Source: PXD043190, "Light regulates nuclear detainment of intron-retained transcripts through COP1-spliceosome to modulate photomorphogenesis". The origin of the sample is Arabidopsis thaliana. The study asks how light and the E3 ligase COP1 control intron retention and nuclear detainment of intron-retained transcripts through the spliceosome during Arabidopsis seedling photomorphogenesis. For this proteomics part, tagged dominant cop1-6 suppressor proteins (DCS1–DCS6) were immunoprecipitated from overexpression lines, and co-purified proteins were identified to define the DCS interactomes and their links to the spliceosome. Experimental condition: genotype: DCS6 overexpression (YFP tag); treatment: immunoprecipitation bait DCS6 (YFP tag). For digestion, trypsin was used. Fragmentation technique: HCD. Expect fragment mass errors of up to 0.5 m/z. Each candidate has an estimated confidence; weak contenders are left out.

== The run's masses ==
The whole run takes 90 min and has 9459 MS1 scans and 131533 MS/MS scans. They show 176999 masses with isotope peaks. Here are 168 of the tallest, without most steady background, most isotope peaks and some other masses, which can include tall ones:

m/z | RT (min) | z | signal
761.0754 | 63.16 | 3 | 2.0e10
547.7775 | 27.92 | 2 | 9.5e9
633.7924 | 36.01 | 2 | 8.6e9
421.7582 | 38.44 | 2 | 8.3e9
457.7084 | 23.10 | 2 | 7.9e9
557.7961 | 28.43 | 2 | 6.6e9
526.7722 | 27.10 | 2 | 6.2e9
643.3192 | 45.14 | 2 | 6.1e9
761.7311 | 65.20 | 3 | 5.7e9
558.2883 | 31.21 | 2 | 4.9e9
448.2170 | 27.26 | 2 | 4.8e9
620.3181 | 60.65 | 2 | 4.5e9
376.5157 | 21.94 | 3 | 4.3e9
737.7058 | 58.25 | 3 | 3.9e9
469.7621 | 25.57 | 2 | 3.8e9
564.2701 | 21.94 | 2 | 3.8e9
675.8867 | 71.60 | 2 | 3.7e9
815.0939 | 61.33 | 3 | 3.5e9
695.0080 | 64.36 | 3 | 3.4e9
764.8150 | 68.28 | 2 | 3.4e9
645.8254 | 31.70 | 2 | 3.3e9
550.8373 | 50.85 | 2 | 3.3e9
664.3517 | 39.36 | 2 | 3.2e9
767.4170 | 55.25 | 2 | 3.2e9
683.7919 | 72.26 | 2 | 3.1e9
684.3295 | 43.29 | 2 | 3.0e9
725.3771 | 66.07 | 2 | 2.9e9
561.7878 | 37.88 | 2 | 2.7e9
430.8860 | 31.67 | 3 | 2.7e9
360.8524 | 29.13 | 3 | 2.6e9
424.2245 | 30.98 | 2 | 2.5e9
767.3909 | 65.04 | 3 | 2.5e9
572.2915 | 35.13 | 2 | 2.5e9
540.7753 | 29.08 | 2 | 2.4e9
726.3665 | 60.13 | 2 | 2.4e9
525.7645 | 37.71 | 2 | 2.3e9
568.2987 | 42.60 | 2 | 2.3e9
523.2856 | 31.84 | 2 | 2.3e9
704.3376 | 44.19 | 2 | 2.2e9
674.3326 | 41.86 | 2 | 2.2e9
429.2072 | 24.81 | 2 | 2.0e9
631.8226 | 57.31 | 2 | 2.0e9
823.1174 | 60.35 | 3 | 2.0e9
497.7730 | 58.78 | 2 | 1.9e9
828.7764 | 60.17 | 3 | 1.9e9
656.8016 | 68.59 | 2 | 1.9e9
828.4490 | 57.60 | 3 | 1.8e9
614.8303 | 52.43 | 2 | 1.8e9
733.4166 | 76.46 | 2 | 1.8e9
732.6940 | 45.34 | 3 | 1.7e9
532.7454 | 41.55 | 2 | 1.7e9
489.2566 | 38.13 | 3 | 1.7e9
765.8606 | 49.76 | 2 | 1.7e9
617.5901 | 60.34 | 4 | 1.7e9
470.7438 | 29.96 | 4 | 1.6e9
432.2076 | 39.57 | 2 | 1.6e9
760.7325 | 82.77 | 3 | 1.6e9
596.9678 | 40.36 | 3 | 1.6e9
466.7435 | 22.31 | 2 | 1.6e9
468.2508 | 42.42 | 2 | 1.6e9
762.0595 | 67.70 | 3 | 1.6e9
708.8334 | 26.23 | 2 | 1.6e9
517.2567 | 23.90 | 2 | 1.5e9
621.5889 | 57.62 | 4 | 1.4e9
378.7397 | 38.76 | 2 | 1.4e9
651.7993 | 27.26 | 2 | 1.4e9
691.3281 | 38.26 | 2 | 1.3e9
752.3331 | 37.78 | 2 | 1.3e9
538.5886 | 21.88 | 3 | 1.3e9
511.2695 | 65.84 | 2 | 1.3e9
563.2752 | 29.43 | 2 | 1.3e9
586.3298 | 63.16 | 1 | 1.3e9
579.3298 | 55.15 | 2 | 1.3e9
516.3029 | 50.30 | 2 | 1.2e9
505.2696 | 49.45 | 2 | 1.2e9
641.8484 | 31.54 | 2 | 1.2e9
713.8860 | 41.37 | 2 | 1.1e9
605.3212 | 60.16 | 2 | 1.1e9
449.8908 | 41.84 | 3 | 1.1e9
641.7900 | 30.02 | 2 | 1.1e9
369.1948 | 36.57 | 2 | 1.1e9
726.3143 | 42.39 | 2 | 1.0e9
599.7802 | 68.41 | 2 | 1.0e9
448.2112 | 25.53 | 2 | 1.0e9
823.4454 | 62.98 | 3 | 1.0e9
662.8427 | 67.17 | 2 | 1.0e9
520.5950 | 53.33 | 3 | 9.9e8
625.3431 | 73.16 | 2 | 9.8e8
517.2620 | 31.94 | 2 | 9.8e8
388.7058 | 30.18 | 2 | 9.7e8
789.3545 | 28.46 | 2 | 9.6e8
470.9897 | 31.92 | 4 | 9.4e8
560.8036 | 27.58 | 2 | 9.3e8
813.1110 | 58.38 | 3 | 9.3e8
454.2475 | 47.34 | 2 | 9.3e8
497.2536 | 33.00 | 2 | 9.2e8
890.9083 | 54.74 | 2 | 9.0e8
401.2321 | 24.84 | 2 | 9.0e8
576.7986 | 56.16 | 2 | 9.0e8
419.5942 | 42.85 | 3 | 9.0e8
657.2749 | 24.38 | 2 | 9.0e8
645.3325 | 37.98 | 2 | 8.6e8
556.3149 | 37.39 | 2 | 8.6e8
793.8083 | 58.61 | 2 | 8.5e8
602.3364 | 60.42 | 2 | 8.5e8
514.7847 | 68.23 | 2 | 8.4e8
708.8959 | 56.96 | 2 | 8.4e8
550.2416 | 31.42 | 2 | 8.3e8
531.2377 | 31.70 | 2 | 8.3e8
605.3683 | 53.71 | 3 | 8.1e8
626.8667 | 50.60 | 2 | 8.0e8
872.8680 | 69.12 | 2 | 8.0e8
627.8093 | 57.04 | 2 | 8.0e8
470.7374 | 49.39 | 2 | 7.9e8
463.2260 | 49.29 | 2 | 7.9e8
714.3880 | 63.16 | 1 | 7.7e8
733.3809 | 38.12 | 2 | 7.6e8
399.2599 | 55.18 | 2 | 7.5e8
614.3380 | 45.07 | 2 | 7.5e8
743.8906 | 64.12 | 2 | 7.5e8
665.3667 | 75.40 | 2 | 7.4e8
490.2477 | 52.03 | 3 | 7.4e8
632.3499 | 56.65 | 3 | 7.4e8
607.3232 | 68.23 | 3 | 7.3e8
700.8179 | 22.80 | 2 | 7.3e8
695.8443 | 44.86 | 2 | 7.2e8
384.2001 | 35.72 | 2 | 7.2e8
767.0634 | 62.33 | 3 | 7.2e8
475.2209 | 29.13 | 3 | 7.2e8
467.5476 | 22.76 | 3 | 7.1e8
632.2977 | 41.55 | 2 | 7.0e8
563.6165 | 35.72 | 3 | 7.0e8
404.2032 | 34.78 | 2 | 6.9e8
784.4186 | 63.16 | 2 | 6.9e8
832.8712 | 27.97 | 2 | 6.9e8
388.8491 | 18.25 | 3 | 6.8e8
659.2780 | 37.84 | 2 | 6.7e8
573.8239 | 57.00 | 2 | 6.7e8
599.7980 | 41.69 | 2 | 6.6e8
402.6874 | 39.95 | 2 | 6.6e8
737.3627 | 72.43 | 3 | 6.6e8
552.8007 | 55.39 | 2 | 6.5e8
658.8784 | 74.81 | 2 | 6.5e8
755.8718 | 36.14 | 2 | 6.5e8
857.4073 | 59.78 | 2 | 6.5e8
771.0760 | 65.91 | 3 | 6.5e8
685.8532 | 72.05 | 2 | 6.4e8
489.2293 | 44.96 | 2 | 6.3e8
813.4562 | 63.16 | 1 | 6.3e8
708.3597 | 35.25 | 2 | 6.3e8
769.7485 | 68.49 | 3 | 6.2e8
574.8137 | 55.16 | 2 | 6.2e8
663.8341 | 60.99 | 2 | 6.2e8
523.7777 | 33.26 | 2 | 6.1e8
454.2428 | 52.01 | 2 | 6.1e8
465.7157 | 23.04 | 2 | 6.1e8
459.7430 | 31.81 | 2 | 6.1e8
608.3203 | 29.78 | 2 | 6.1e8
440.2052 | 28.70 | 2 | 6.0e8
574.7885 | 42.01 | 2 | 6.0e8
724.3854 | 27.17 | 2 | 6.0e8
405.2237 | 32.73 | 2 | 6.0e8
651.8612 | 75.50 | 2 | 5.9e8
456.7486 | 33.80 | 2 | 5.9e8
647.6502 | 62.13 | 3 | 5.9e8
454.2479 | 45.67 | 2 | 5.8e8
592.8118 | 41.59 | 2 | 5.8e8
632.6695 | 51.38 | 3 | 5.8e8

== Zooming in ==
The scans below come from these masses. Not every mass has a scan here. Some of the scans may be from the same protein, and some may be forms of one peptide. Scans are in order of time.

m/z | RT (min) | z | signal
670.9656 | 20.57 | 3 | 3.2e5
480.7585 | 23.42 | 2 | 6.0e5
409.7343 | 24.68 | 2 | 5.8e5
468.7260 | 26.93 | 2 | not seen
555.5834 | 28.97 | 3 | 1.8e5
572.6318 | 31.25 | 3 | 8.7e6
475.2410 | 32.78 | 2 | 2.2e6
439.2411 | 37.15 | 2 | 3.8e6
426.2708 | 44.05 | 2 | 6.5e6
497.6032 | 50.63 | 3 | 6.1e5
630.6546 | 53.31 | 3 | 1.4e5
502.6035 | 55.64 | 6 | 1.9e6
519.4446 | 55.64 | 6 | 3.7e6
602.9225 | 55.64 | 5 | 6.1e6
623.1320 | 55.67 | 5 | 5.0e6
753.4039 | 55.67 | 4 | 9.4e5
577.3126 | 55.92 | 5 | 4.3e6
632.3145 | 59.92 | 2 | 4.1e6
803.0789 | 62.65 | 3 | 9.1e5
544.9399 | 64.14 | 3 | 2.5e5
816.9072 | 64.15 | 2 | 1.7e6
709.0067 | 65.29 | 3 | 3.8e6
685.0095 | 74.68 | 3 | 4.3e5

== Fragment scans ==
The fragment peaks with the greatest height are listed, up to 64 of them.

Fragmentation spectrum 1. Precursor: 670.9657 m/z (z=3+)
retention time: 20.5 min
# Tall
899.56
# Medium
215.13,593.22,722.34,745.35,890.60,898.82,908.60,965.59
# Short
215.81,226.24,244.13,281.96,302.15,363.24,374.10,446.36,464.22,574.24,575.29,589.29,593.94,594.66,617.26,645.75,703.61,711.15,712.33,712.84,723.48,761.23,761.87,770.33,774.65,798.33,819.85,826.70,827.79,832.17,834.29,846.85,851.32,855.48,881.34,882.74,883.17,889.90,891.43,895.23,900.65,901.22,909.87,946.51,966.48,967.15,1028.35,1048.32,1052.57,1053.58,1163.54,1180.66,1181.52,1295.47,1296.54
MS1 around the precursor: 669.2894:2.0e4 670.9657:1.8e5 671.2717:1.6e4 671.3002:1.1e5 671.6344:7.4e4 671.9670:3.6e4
ID: TLSGNDKDQSGGEEETTSR
Estimated probability: 0.99
Protein: Splicing factor-like protein 1 (SF1, Q9LU44)
Peak labels:
215.13,b2
302.15,b3
363.24,y3
464.22,y4
593.22,y5
712.33,y13++
722.34,y6
723.48,y6 iso1
851.32,y7
855.48,y16++
898.82,y17++
908.60,y8
965.59,y9
966.48,y9 iso1
1052.57,y10
1053.58,y10 iso1
1180.66,y11
1295.47,y12
1296.54,y12 iso1

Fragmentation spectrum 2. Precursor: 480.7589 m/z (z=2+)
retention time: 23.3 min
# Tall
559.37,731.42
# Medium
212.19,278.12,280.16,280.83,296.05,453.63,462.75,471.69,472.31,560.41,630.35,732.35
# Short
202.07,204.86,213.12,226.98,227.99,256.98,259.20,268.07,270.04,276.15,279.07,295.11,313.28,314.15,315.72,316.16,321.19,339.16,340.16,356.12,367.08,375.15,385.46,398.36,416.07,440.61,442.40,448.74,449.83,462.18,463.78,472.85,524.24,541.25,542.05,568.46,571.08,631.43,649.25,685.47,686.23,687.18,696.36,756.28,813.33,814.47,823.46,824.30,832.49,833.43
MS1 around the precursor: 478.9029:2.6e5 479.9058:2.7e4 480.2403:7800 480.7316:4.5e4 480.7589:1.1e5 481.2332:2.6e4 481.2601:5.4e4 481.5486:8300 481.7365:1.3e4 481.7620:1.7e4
ID: QTTAPSVTR
Estimated probability: 0.99
Protein: Ubiquitin domain-containing protein DSK2b (DSK2B, Q9SII8)
Peak labels:
202.07,a2
212.19,b2-H2O
259.20,y2-NH3
276.15,y2
280.16,y5++
471.69,p-H2O++
559.37,y5
560.41,y5 iso1
630.35,y6
631.43,y6 iso1
685.47,b7
731.42,y7
732.35,y7 iso1
814.47,y8-H2O
832.49,y8

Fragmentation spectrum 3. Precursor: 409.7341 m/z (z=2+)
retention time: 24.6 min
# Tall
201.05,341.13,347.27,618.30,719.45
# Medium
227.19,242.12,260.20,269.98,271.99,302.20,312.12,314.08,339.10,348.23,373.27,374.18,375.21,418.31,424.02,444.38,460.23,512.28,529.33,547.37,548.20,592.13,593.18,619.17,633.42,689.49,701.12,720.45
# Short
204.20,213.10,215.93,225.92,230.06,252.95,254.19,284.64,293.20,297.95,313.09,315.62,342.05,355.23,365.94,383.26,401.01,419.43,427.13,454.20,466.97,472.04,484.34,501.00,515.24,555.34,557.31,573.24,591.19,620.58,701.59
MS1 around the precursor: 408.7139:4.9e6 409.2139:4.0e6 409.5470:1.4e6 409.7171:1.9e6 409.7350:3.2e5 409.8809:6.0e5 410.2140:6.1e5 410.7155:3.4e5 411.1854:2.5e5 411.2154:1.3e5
ID: VTAEASIK
Estimated probability: 0.99
Protein: Protein NAP1 (NAP1, Q5S2C4)
Peak labels:
201.05,b2
260.20,y2
347.27,y3
373.27,a4
383.26,b4-H2O
401.01,p-H2O++
418.31,y4
454.20,b5-H2O
529.33,y5-H2O
547.37,y5
618.30,y6
619.17,y6 iso1
719.45,y7
720.45,y7 iso1

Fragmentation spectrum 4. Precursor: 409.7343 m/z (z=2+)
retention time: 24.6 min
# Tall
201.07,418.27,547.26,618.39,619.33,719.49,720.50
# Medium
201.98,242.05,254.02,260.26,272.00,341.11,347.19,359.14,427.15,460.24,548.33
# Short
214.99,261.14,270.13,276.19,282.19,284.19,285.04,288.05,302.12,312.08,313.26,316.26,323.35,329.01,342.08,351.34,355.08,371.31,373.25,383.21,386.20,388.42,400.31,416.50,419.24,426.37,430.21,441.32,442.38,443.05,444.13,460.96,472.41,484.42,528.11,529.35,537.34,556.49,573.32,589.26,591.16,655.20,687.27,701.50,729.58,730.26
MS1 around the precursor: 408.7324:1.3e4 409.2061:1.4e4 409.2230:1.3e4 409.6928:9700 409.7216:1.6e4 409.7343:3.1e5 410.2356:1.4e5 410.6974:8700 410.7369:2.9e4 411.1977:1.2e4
Same precursor as scan 3 and at about the same time. The peaks in common include scan 3's b2, y2, y3, y4, y5, y6 and y7.
ID: VTAEASIK
Estimated probability: 0.98
Protein: Protein NAP1 (NAP1, Q5S2C4)
Peak labels:
201.07,b2
254.02,b3-H2O
260.26,y2
272.00,b3
347.19,y3
383.21,b4-H2O
418.27,y4
419.24,y4 iso1
529.35,y5-H2O
547.26,y5
548.33,y5 iso1
618.39,y6
619.33,y6 iso1
719.49,y7
720.50,y7 iso1

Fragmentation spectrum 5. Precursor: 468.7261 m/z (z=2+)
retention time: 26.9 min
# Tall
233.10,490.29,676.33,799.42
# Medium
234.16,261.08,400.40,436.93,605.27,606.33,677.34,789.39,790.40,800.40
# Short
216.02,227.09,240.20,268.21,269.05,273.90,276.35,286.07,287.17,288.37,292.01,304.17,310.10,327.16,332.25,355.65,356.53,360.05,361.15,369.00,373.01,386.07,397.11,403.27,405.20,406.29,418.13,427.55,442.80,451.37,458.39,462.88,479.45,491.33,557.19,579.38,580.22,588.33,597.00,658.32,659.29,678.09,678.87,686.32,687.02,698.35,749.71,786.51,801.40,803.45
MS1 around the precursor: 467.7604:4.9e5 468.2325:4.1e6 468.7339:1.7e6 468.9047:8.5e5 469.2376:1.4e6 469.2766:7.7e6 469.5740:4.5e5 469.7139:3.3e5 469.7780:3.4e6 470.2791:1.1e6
ID: M[Oxidation]LADSVER
Estimated probability: 0.99
Protein: hypothetical protein (AN1_LOCUS13920, A0A654FAH0)
Peak labels:
233.10,a2
261.08,b2
287.17,y2-NH3
304.17,y2 or a3
332.25,b3
403.27,y3
490.29,y4
491.33,y4 iso1
588.33,y5-NH3
605.27,y5
606.33,y5 iso1
658.32,y6-H2O
659.29,y6-NH3
676.33,y6
677.34,y6 iso1
789.39,y7
790.40,y7 iso1

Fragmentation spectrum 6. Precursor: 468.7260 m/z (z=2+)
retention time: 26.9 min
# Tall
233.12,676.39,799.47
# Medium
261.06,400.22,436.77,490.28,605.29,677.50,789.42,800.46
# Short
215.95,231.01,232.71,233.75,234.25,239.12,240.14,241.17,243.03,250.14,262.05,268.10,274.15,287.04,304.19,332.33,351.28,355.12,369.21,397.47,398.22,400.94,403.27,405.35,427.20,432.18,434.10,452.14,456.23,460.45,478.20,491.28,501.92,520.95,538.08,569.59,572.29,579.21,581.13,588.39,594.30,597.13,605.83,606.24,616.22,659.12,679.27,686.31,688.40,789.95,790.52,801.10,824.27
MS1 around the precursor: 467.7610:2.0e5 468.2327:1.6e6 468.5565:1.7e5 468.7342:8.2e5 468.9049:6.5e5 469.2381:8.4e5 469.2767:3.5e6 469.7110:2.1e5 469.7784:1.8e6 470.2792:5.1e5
The same precursor as scan 5 and at about the same time. Shared peaks include that scan's b2, y3, y4, y5, y6 and y7.
ID: M[Oxidation]LADSVER
Estimated probability: 0.99
Protein: hypothetical protein (AN1_LOCUS13920, A0A654FAH0)
Peak labels:
233.12,a2
261.06,b2
403.27,y3
490.28,y4
491.28,y4 iso1
605.29,y5
676.39,y6
677.50,y6 iso1
789.42,y7

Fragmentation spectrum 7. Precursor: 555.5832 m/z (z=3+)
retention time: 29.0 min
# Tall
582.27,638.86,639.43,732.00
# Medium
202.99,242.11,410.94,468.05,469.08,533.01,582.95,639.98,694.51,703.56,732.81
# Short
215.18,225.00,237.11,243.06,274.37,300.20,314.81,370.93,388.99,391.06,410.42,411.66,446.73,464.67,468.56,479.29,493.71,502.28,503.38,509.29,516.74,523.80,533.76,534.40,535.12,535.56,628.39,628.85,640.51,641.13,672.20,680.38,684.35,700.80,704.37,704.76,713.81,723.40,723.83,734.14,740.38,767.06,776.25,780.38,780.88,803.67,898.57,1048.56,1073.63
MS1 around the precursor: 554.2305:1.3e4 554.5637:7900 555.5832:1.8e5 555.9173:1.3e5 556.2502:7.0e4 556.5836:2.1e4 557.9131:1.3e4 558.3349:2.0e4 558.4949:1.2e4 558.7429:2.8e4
ID: DSGELVEDGRSESER
Estimated probability: 0.99
Protein: Lysine-specific demethylase JMJ27 (JMJ27, Q8VYB9)
Peak labels:
202.99,b2
242.11,b3-H2O
391.06,y3
410.94,y7++
468.05,y8++
503.38,y4-NH3
533.01,y9++
582.27,y10++
638.86,y11++
694.51,y12-H2O++
703.56,y12++
732.00,y13++

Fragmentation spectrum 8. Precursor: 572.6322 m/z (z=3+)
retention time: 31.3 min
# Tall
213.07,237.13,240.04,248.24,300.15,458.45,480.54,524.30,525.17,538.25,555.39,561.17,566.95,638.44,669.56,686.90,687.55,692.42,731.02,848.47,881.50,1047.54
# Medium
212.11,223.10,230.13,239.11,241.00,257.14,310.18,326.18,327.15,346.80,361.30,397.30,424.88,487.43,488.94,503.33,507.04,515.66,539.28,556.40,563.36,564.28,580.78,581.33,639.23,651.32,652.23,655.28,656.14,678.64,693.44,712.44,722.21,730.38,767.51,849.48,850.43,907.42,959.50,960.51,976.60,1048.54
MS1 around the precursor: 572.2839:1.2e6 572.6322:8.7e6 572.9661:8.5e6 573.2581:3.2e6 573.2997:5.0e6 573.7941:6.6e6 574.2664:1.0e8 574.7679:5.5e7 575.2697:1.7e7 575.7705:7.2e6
ID: QQSPDIAQGVHGHLTK
Estimated probability: 0.99
Protein: S-adenosylmethionine synthase 3 (METK3, Q9SJL8) (or a close relative)
Peak labels:
230.13,y2-H2O
239.11,b2-H2O
248.24,y2
257.14,b2
346.80,y6++
361.30,y3
424.88,y8++
458.45,y13+++
487.43,y14+++
488.94,y9++
524.30,y10++ or b15+++
555.39,y5
556.40,y5 iso1
566.95,p-H2O+++
580.78,y11++
638.44,y12++
651.32,b6-H2O
652.23,b6-H2O iso1
678.64,b13++ or y13-NH3++
686.90,y13++
692.42,y6
693.44,y6 iso1
712.44,a7
730.38,y14++
848.47,y8
849.48,y8 iso1
976.60,y9
1047.54,y10
1048.54,y10 iso1

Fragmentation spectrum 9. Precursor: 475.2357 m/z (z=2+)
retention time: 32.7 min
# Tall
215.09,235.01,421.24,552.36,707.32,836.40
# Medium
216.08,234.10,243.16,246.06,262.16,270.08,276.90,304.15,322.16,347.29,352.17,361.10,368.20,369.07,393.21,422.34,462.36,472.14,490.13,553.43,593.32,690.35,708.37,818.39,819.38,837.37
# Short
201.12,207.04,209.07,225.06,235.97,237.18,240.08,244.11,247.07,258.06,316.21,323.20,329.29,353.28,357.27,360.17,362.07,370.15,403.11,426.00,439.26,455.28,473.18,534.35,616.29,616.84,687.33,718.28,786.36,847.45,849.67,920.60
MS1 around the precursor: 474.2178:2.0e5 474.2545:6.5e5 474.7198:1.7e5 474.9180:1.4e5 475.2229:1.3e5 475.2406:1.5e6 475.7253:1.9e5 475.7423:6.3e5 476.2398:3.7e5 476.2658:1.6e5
ID: LENMDISK
Estimated probability: 0.99
Protein: T21E18.2 protein (T21E18.2, Q9LNE9)
Peak labels:
215.09,a2
225.06,b2-H2O
234.10,y2
243.16,b2
347.29,y3
357.27,b3
462.36,y4
593.32,y5
690.35,y6-NH3
707.32,y6
708.37,y6 iso1
786.36,b7-NH3
818.39,y7-H2O
836.40,y7
837.37,y7 iso1

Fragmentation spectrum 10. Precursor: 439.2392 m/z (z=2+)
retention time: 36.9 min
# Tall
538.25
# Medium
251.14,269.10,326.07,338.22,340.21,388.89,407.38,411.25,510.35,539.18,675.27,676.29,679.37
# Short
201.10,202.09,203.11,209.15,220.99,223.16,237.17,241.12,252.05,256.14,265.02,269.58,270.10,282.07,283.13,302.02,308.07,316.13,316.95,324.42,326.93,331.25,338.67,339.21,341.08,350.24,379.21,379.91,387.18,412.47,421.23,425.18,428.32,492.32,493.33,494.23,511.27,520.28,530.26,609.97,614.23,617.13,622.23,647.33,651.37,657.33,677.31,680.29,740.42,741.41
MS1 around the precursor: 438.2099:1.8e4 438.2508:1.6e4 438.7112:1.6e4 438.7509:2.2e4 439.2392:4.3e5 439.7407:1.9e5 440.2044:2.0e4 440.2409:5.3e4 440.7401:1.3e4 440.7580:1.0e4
ID: HMGIVHLA
Estimated probability: 0.95
Protein: Protein NAP1 (NAP1, Q5S2C4)
Peak labels:
203.11,y2
241.12,a2
251.14,b2-H2O
269.10,b2
308.07,b3-H2O
326.07,b3
338.22,b6++
340.21,y3
520.28,b5-H2O
538.25,b5
539.18,b5 iso1
657.33,b6-H2O
675.27,b6
740.42,y7
741.41,y7 iso1

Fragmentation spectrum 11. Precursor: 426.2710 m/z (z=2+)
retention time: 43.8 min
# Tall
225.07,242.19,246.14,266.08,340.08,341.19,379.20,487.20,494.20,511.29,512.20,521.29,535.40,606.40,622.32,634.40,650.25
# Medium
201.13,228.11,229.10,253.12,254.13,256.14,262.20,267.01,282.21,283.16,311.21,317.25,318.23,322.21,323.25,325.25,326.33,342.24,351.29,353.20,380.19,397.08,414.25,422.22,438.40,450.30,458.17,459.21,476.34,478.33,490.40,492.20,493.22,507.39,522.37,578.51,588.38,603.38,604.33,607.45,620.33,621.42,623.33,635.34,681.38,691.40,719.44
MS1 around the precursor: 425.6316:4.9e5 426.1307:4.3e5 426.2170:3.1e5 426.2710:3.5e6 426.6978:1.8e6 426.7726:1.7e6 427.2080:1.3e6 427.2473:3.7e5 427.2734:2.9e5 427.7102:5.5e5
ID: LKVPPALN
Estimated probability: 0.99
Protein: Large ribosomal subunit protein eL8z (RPL7AA, P49692) (or a close relative)
Peak labels:
228.11,y2-H2O
242.19,b2
246.14,y2
317.25,y3
323.25,b3-H2O
414.25,y4
438.40,b4
511.29,y5
535.40,b5
588.38,b6-H2O
606.40,b6
607.45,b6 iso1
719.44,b7

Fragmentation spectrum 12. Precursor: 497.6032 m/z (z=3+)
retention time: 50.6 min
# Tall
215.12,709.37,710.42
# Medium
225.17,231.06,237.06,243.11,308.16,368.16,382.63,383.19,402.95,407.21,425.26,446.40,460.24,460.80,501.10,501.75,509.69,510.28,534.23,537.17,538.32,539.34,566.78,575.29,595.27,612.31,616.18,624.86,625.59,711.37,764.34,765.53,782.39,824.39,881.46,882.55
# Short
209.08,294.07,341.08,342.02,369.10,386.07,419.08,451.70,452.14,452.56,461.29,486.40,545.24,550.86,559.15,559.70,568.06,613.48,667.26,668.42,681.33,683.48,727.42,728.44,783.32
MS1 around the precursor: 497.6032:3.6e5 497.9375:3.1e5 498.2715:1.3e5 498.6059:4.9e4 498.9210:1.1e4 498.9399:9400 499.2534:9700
ID: ELVDRNPELGHVL
Estimated probability: 0.99
Protein: Ubiquitin domain-containing protein DSK2b (DSK2B, Q9SII8) (or a close relative)
Peak labels:
215.12,a2
225.17,b2-H2O
231.06,y2
243.11,b2
368.16,y3
382.63,y7++
407.21,y4-H2O
425.26,y4
538.32,y5
575.29,y10++
595.27,b5-H2O
624.86,y11++
667.26,y6
681.33,y12++
709.37,b6-H2O
710.42,b6-H2O iso1
727.42,b6
764.34,y7
824.39,b7

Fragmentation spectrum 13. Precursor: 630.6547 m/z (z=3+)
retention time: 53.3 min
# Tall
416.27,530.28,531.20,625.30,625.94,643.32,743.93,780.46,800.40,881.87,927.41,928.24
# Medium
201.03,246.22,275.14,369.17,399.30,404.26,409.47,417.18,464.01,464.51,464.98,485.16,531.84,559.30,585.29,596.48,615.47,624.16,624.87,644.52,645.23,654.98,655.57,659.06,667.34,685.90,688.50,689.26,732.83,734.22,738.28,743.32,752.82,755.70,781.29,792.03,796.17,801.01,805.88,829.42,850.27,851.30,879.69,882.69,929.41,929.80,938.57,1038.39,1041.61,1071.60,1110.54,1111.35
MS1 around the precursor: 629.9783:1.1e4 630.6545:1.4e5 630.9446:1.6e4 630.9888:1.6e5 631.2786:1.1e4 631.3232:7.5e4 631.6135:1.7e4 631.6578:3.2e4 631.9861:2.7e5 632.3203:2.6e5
ID: KYLDDNTIFHLNPSGR
Estimated probability: 0.99
Protein: S-adenosylmethionine synthase 3 (METK3, Q9SJL8)
Peak labels:
275.14,b2-NH3
416.27,y4
417.18,y4 iso1
464.51,y8++
530.28,y5
615.47,b10-H2O++
643.32,y6
685.90,y12++
743.32,y13++
780.46,y7
781.29,y7 iso1
881.87,y15++
927.41,y8
1110.54,b9
1111.35,b9 iso1

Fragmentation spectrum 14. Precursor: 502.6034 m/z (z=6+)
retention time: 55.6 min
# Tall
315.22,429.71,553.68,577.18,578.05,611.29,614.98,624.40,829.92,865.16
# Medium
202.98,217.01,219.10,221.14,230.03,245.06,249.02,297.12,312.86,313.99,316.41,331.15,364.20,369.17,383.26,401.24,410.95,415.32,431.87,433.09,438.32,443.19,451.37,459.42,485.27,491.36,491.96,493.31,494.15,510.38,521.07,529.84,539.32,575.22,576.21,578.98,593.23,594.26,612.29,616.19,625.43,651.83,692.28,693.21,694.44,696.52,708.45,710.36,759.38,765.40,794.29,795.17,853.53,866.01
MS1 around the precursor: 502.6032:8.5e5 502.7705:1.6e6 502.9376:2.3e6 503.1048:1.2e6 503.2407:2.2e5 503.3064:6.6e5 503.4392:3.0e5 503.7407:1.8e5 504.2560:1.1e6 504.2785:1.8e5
ID: QHDETVTNDEIAADLKEHVIKPVIPAK
Estimated probability: 0.99
Protein: S-adenosylmethionine synthase 3 (METK3, Q9SJL8)
Peak labels:
315.22,y3
364.20,b3-NH3
510.38,y5-NH3 or b4
553.68,y15+++
577.18,y16+++
593.23,b5-H2O
611.29,b5
612.29,b5 iso1
614.98,y17+++
624.40,y6
692.28,b6-H2O
710.36,b6
794.29,y14++ or b7-NH3
829.92,y15++
865.16,y16++

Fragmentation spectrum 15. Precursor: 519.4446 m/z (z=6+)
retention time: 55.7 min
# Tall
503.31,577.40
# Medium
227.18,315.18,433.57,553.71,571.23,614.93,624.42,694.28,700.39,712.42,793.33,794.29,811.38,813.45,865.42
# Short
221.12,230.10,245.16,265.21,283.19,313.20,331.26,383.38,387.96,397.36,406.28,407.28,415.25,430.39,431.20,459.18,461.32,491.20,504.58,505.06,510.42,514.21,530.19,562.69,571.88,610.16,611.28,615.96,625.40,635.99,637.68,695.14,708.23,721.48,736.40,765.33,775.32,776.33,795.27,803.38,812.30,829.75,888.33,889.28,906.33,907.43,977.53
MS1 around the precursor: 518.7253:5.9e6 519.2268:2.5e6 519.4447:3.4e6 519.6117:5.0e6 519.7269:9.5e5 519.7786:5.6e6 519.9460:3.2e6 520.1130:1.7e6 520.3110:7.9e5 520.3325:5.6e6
Compared with scan 14, this peptide measures about 101.05 Da heavier. The two peak together, so the shorter may have broken off the longer in the ion source. Shared peaks include scan 14's y3, y6, y15+++, y16+++ and y17+++. Moved by the same mass: scan 14's b5 to 712.42 (b6 here), b6 to 811.38 (b7 here).
ID: TQHDETVTNDEIAADLKEHVIKPVIPAK
Estimated probability: 0.99
Protein: S-adenosylmethionine synthase 3 (METK3, Q9SJL8)
Peak labels:
230.10,b2
315.18,y3
406.28,b7++
433.57,y8++
553.71,y15+++
577.40,y16+++
611.28,b5
614.93,y17+++
624.42,y6
625.40,y6 iso1
635.99,b11++
694.28,b6-H2O
695.14,b6-H2O iso1
712.42,b6
793.33,b7-H2O
794.29,y14++ or b7-NH3
811.38,b7
812.30,b7 iso1
865.42,y16++ or y8

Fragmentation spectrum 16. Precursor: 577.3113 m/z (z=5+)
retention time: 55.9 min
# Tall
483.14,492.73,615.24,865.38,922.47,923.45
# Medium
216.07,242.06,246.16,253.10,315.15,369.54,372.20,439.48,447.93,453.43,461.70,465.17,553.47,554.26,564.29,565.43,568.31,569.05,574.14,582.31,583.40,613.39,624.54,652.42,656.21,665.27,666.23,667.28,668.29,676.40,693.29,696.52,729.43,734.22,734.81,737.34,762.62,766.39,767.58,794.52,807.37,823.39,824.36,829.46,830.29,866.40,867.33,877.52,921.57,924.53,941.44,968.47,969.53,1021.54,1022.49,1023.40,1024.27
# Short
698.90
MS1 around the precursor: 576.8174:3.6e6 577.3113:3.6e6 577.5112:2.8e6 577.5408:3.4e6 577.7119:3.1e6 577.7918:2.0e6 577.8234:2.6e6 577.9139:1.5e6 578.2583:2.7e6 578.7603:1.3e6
Relative to scan 14, the neutral mass is about 128.06 Da lighter. Recurring here: that scan's y3, y6 and y15++. Shifted by that mass: that scan's b5 to 483.14 (b4 here), b6 to 582.31 (b5 here).
ID: HDETVTNDEIAADLKEHVIKPVIPAK
Estimated probability: 0.90
Protein: S-adenosylmethionine synthase 3 (METK3, Q9SJL8)
Peak labels:
242.06,b4++
253.10,b2
315.15,y3
465.17,b4-H2O
483.14,b4
564.29,b5-H2O
582.31,b5
583.40,b5 iso1
613.39,b11++
624.54,y6
665.27,b6-H2O
829.46,y15++
865.38,y8 or y16++
921.57,y17++

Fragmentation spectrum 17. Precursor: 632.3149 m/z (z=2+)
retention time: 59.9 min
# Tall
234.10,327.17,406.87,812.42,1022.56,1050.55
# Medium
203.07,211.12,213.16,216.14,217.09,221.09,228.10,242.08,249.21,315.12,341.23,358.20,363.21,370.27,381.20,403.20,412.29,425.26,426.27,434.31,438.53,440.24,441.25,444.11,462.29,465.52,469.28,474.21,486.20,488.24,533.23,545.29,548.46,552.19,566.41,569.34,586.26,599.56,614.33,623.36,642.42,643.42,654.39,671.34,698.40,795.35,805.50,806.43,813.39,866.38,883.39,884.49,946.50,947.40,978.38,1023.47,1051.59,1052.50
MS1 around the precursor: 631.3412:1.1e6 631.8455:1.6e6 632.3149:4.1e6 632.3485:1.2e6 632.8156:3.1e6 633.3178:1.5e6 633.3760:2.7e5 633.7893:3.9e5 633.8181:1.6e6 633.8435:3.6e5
ID: VLNLEEGGAFTN
Estimated probability: 0.99
Protein: Peroxiredoxin-2E, chloroplastic (PRXIIE, Q949U7)
Peak labels:
213.16,b2
217.09,y2-NH3
234.10,y2
327.17,b3
363.21,y3-H2O
381.20,y3
412.29,a4
440.24,b4
569.34,b5
623.36,p-H2O++
698.40,b6
795.35,b8-NH3
812.42,b8
813.39,b8 iso1
866.38,b9-NH3
883.39,b9
884.49,b9 iso1

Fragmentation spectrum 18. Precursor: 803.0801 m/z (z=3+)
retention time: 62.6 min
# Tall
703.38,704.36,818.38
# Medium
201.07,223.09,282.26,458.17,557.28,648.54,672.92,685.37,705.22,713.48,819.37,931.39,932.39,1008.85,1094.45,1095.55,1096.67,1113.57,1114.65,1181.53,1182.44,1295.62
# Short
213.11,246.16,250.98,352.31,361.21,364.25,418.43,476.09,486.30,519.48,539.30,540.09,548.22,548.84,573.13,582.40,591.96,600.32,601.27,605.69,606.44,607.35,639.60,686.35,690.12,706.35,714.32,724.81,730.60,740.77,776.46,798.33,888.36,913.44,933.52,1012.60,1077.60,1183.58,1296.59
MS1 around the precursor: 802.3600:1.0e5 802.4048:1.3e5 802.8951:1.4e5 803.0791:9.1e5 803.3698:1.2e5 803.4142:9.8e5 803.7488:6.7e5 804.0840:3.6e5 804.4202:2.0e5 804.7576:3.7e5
ID: ISVGDKLPDSTLSYLDPSTGDVK
Estimated probability: 0.99
Protein: Peroxiredoxin-2E, chloroplastic (PRXIIE, Q949U7)
Peak labels:
201.07,b2
246.16,y2
282.26,b3-H2O
352.31,y7++
361.21,y3
557.28,b11++
600.32,b6
685.37,y7-H2O or a7
703.38,y7
704.36,y7 iso1
713.48,b7
714.32,b7 iso1
818.38,y8
819.37,y8 iso1
913.44,y9-H2O
931.39,y9
932.39,y9 iso1
1012.60,b10
1094.45,y10
1113.57,b11
1181.53,y11
1295.62,b13-H2O
1296.59,b13-H2O iso1

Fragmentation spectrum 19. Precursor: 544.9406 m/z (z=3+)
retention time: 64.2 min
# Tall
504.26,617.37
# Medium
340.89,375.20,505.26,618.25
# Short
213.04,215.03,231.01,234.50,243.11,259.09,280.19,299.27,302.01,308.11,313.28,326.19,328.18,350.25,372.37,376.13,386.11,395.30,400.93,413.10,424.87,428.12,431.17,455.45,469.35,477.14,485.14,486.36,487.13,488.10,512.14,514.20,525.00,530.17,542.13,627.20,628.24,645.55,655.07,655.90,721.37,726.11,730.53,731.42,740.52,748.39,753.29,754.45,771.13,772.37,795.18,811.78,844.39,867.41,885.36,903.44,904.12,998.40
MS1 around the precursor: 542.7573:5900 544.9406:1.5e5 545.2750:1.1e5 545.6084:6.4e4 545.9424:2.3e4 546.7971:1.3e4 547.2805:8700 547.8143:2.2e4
ID: ETIEGDGSNLLESLR
Estimated probability: 0.99
Protein: Elongation factor-like 1 (At3g22980, A0A654F9U8)
Peak labels:
213.04,b2-H2O
231.01,b2
326.19,b3-H2O
375.20,y3
376.13,y3 iso1
504.26,y4
505.26,y4 iso1
530.17,b5
617.37,y5
618.25,y5 iso1
627.20,b6-H2O
730.53,y6
844.39,y7
885.36,b9-H2O
903.44,b9
998.40,b10-H2O

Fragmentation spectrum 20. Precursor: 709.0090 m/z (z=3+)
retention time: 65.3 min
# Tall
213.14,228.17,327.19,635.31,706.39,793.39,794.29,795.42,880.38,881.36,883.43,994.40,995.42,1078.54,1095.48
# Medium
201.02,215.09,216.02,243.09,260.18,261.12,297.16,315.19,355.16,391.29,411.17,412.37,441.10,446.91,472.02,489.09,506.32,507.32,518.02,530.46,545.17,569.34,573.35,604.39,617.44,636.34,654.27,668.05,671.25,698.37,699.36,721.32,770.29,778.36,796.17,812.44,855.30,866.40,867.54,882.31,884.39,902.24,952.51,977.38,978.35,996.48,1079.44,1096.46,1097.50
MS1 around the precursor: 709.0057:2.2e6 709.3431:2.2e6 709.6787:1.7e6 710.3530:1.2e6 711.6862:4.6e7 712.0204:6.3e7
Relative to scan 17, the neutral mass is about 861.39 Da heavier. The peaks in common include scan 17's b2, b3, b5, b6, b8 and b9. Moved by the same mass: that scan's y2 to 1095.48 (y10 here).
ID: VLNLEEGGAFTNSSAEDMLK
Estimated probability: 0.99
Protein: Peroxiredoxin-2E, chloroplastic (PRXIIE, Q949U7)
Peak labels:
213.14,b2
260.18,y2
327.19,b3
391.29,y3
506.32,y4
569.34,b5
635.31,y5
636.34,y5 iso1
698.37,b6
706.39,y6
793.39,y7
794.29,y7 iso1
812.44,b8
866.40,b9-NH3
867.54,b9-NH3 iso1
880.38,y8
881.36,y8 iso1
883.43,b9
884.39,b9 iso1
977.38,y9-NH3
978.35,y9-NH3 iso1
994.40,y9
995.42,y9 iso1
1095.48,y10
1096.46,y10 iso1

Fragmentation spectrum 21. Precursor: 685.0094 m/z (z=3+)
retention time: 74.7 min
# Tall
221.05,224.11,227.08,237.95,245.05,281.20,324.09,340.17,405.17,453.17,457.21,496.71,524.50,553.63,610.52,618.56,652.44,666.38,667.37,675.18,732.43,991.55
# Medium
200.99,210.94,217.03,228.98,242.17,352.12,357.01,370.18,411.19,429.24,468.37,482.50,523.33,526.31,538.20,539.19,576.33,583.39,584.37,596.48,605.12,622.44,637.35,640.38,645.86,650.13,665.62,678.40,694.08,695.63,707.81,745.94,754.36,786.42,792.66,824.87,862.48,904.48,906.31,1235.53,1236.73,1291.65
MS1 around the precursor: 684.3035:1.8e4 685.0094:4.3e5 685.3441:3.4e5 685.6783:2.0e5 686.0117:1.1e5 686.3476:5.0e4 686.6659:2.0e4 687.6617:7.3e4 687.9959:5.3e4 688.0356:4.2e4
ID: EDPELKPILAEIDAGGPSAM
Estimated probability: 0.60
Could also be: other, 0.40
Protein: Ankyrin repeat domain-containing protein 2B (AKR2B, Q29Q26), if the peptide is right
Peak labels:
217.03,a2
221.05,y2
245.05,b2
357.01,b6++
405.17,y4
553.63,b10++
618.56,b11++
675.18,b12++
732.43,b13++
824.87,b16++
1235.53,b11

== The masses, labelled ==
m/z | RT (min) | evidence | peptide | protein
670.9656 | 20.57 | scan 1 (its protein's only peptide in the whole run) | TLSGNDKDQSGGEEETTSR | SF1 (rests on one peptide)
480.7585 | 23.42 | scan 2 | QTTAPSVTR | DSK2B
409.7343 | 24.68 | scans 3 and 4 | VTAEASIK | NAP1
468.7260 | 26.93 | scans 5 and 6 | M[Oxidation]LADSVER | hypothetical protein (A0A654FAH0)
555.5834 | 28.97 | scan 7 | DSGELVEDGRSESER | JMJ27
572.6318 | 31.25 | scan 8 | QQSPDIAQGVHGHLTK | METK3 (or a close relative)
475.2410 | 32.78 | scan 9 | LENMDISK | T21E18.2
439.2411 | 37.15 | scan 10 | HMGIVHLA | NAP1
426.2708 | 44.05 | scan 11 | LKVPPALN | RPL7AA (or a close relative)
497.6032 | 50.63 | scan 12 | ELVDRNPELGHVL | DSK2B (or a close relative)
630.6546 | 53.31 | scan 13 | KYLDDNTIFHLNPSGR | METK3
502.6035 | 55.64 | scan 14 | QHDETVTNDEIAADLKEHVIKPVIPAK | METK3
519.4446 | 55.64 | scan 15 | TQHDETVTNDEIAADLKEHVIKPVIPAK | METK3
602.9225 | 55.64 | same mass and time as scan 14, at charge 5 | QHDETVTNDEIAADLKEHVIKPVIPAK | METK3
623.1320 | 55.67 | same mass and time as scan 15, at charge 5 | TQHDETVTNDEIAADLKEHVIKPVIPAK | METK3
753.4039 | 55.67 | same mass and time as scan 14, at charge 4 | QHDETVTNDEIAADLKEHVIKPVIPAK | METK3
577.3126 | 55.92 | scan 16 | HDETVTNDEIAADLKEHVIKPVIPAK | METK3
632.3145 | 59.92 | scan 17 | VLNLEEGGAFTN | PRXIIE
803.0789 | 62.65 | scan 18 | ISVGDKLPDSTLSYLDPSTGDVK | PRXIIE
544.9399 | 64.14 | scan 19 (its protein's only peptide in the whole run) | ETIEGDGSNLLESLR | Elongation factor-like 1 (A0A654F9U8) (rests on one peptide)
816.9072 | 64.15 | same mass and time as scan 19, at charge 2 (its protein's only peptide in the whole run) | ETIEGDGSNLLESLR | Elongation factor-like 1 (A0A654F9U8) (rests on one peptide)
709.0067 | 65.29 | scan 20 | VLNLEEGGAFTNSSAEDMLK | PRXIIE
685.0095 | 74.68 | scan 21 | EDPELKPILAEIDAGGPSAM (uncertain) | AKR2B, if the peptide is right

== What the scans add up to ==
- Scans 2 and 12: 2 peptides of Ubiquitin domain-containing protein DSK2b (DSK2B, Q9SII8). These scans cover residues 104-112 and 202-214 of its 551 residues. 1 of the peptides could also come from a close relative.
- Scans 3, 4 and 10: 2 peptides of Protein NAP1 (NAP1, Q5S2C4). These scans cover residues 882-889 and 1221-1228 of its 1425 residues.
- Scans 8, 13, 14, 15 and 16: 5 peptides of S-adenosylmethionine synthase 3 (METK3, Q9SJL8). These scans cover residues 98-113 and 195-237 of its 390 residues. 1 of the peptides could also come from a close relative.
- Scans 17, 18 and 20: 3 peptides of Peroxiredoxin-2E, chloroplastic (PRXIIE, Q949U7). These scans cover residues 73-95 and 213-232 of its 234 residues.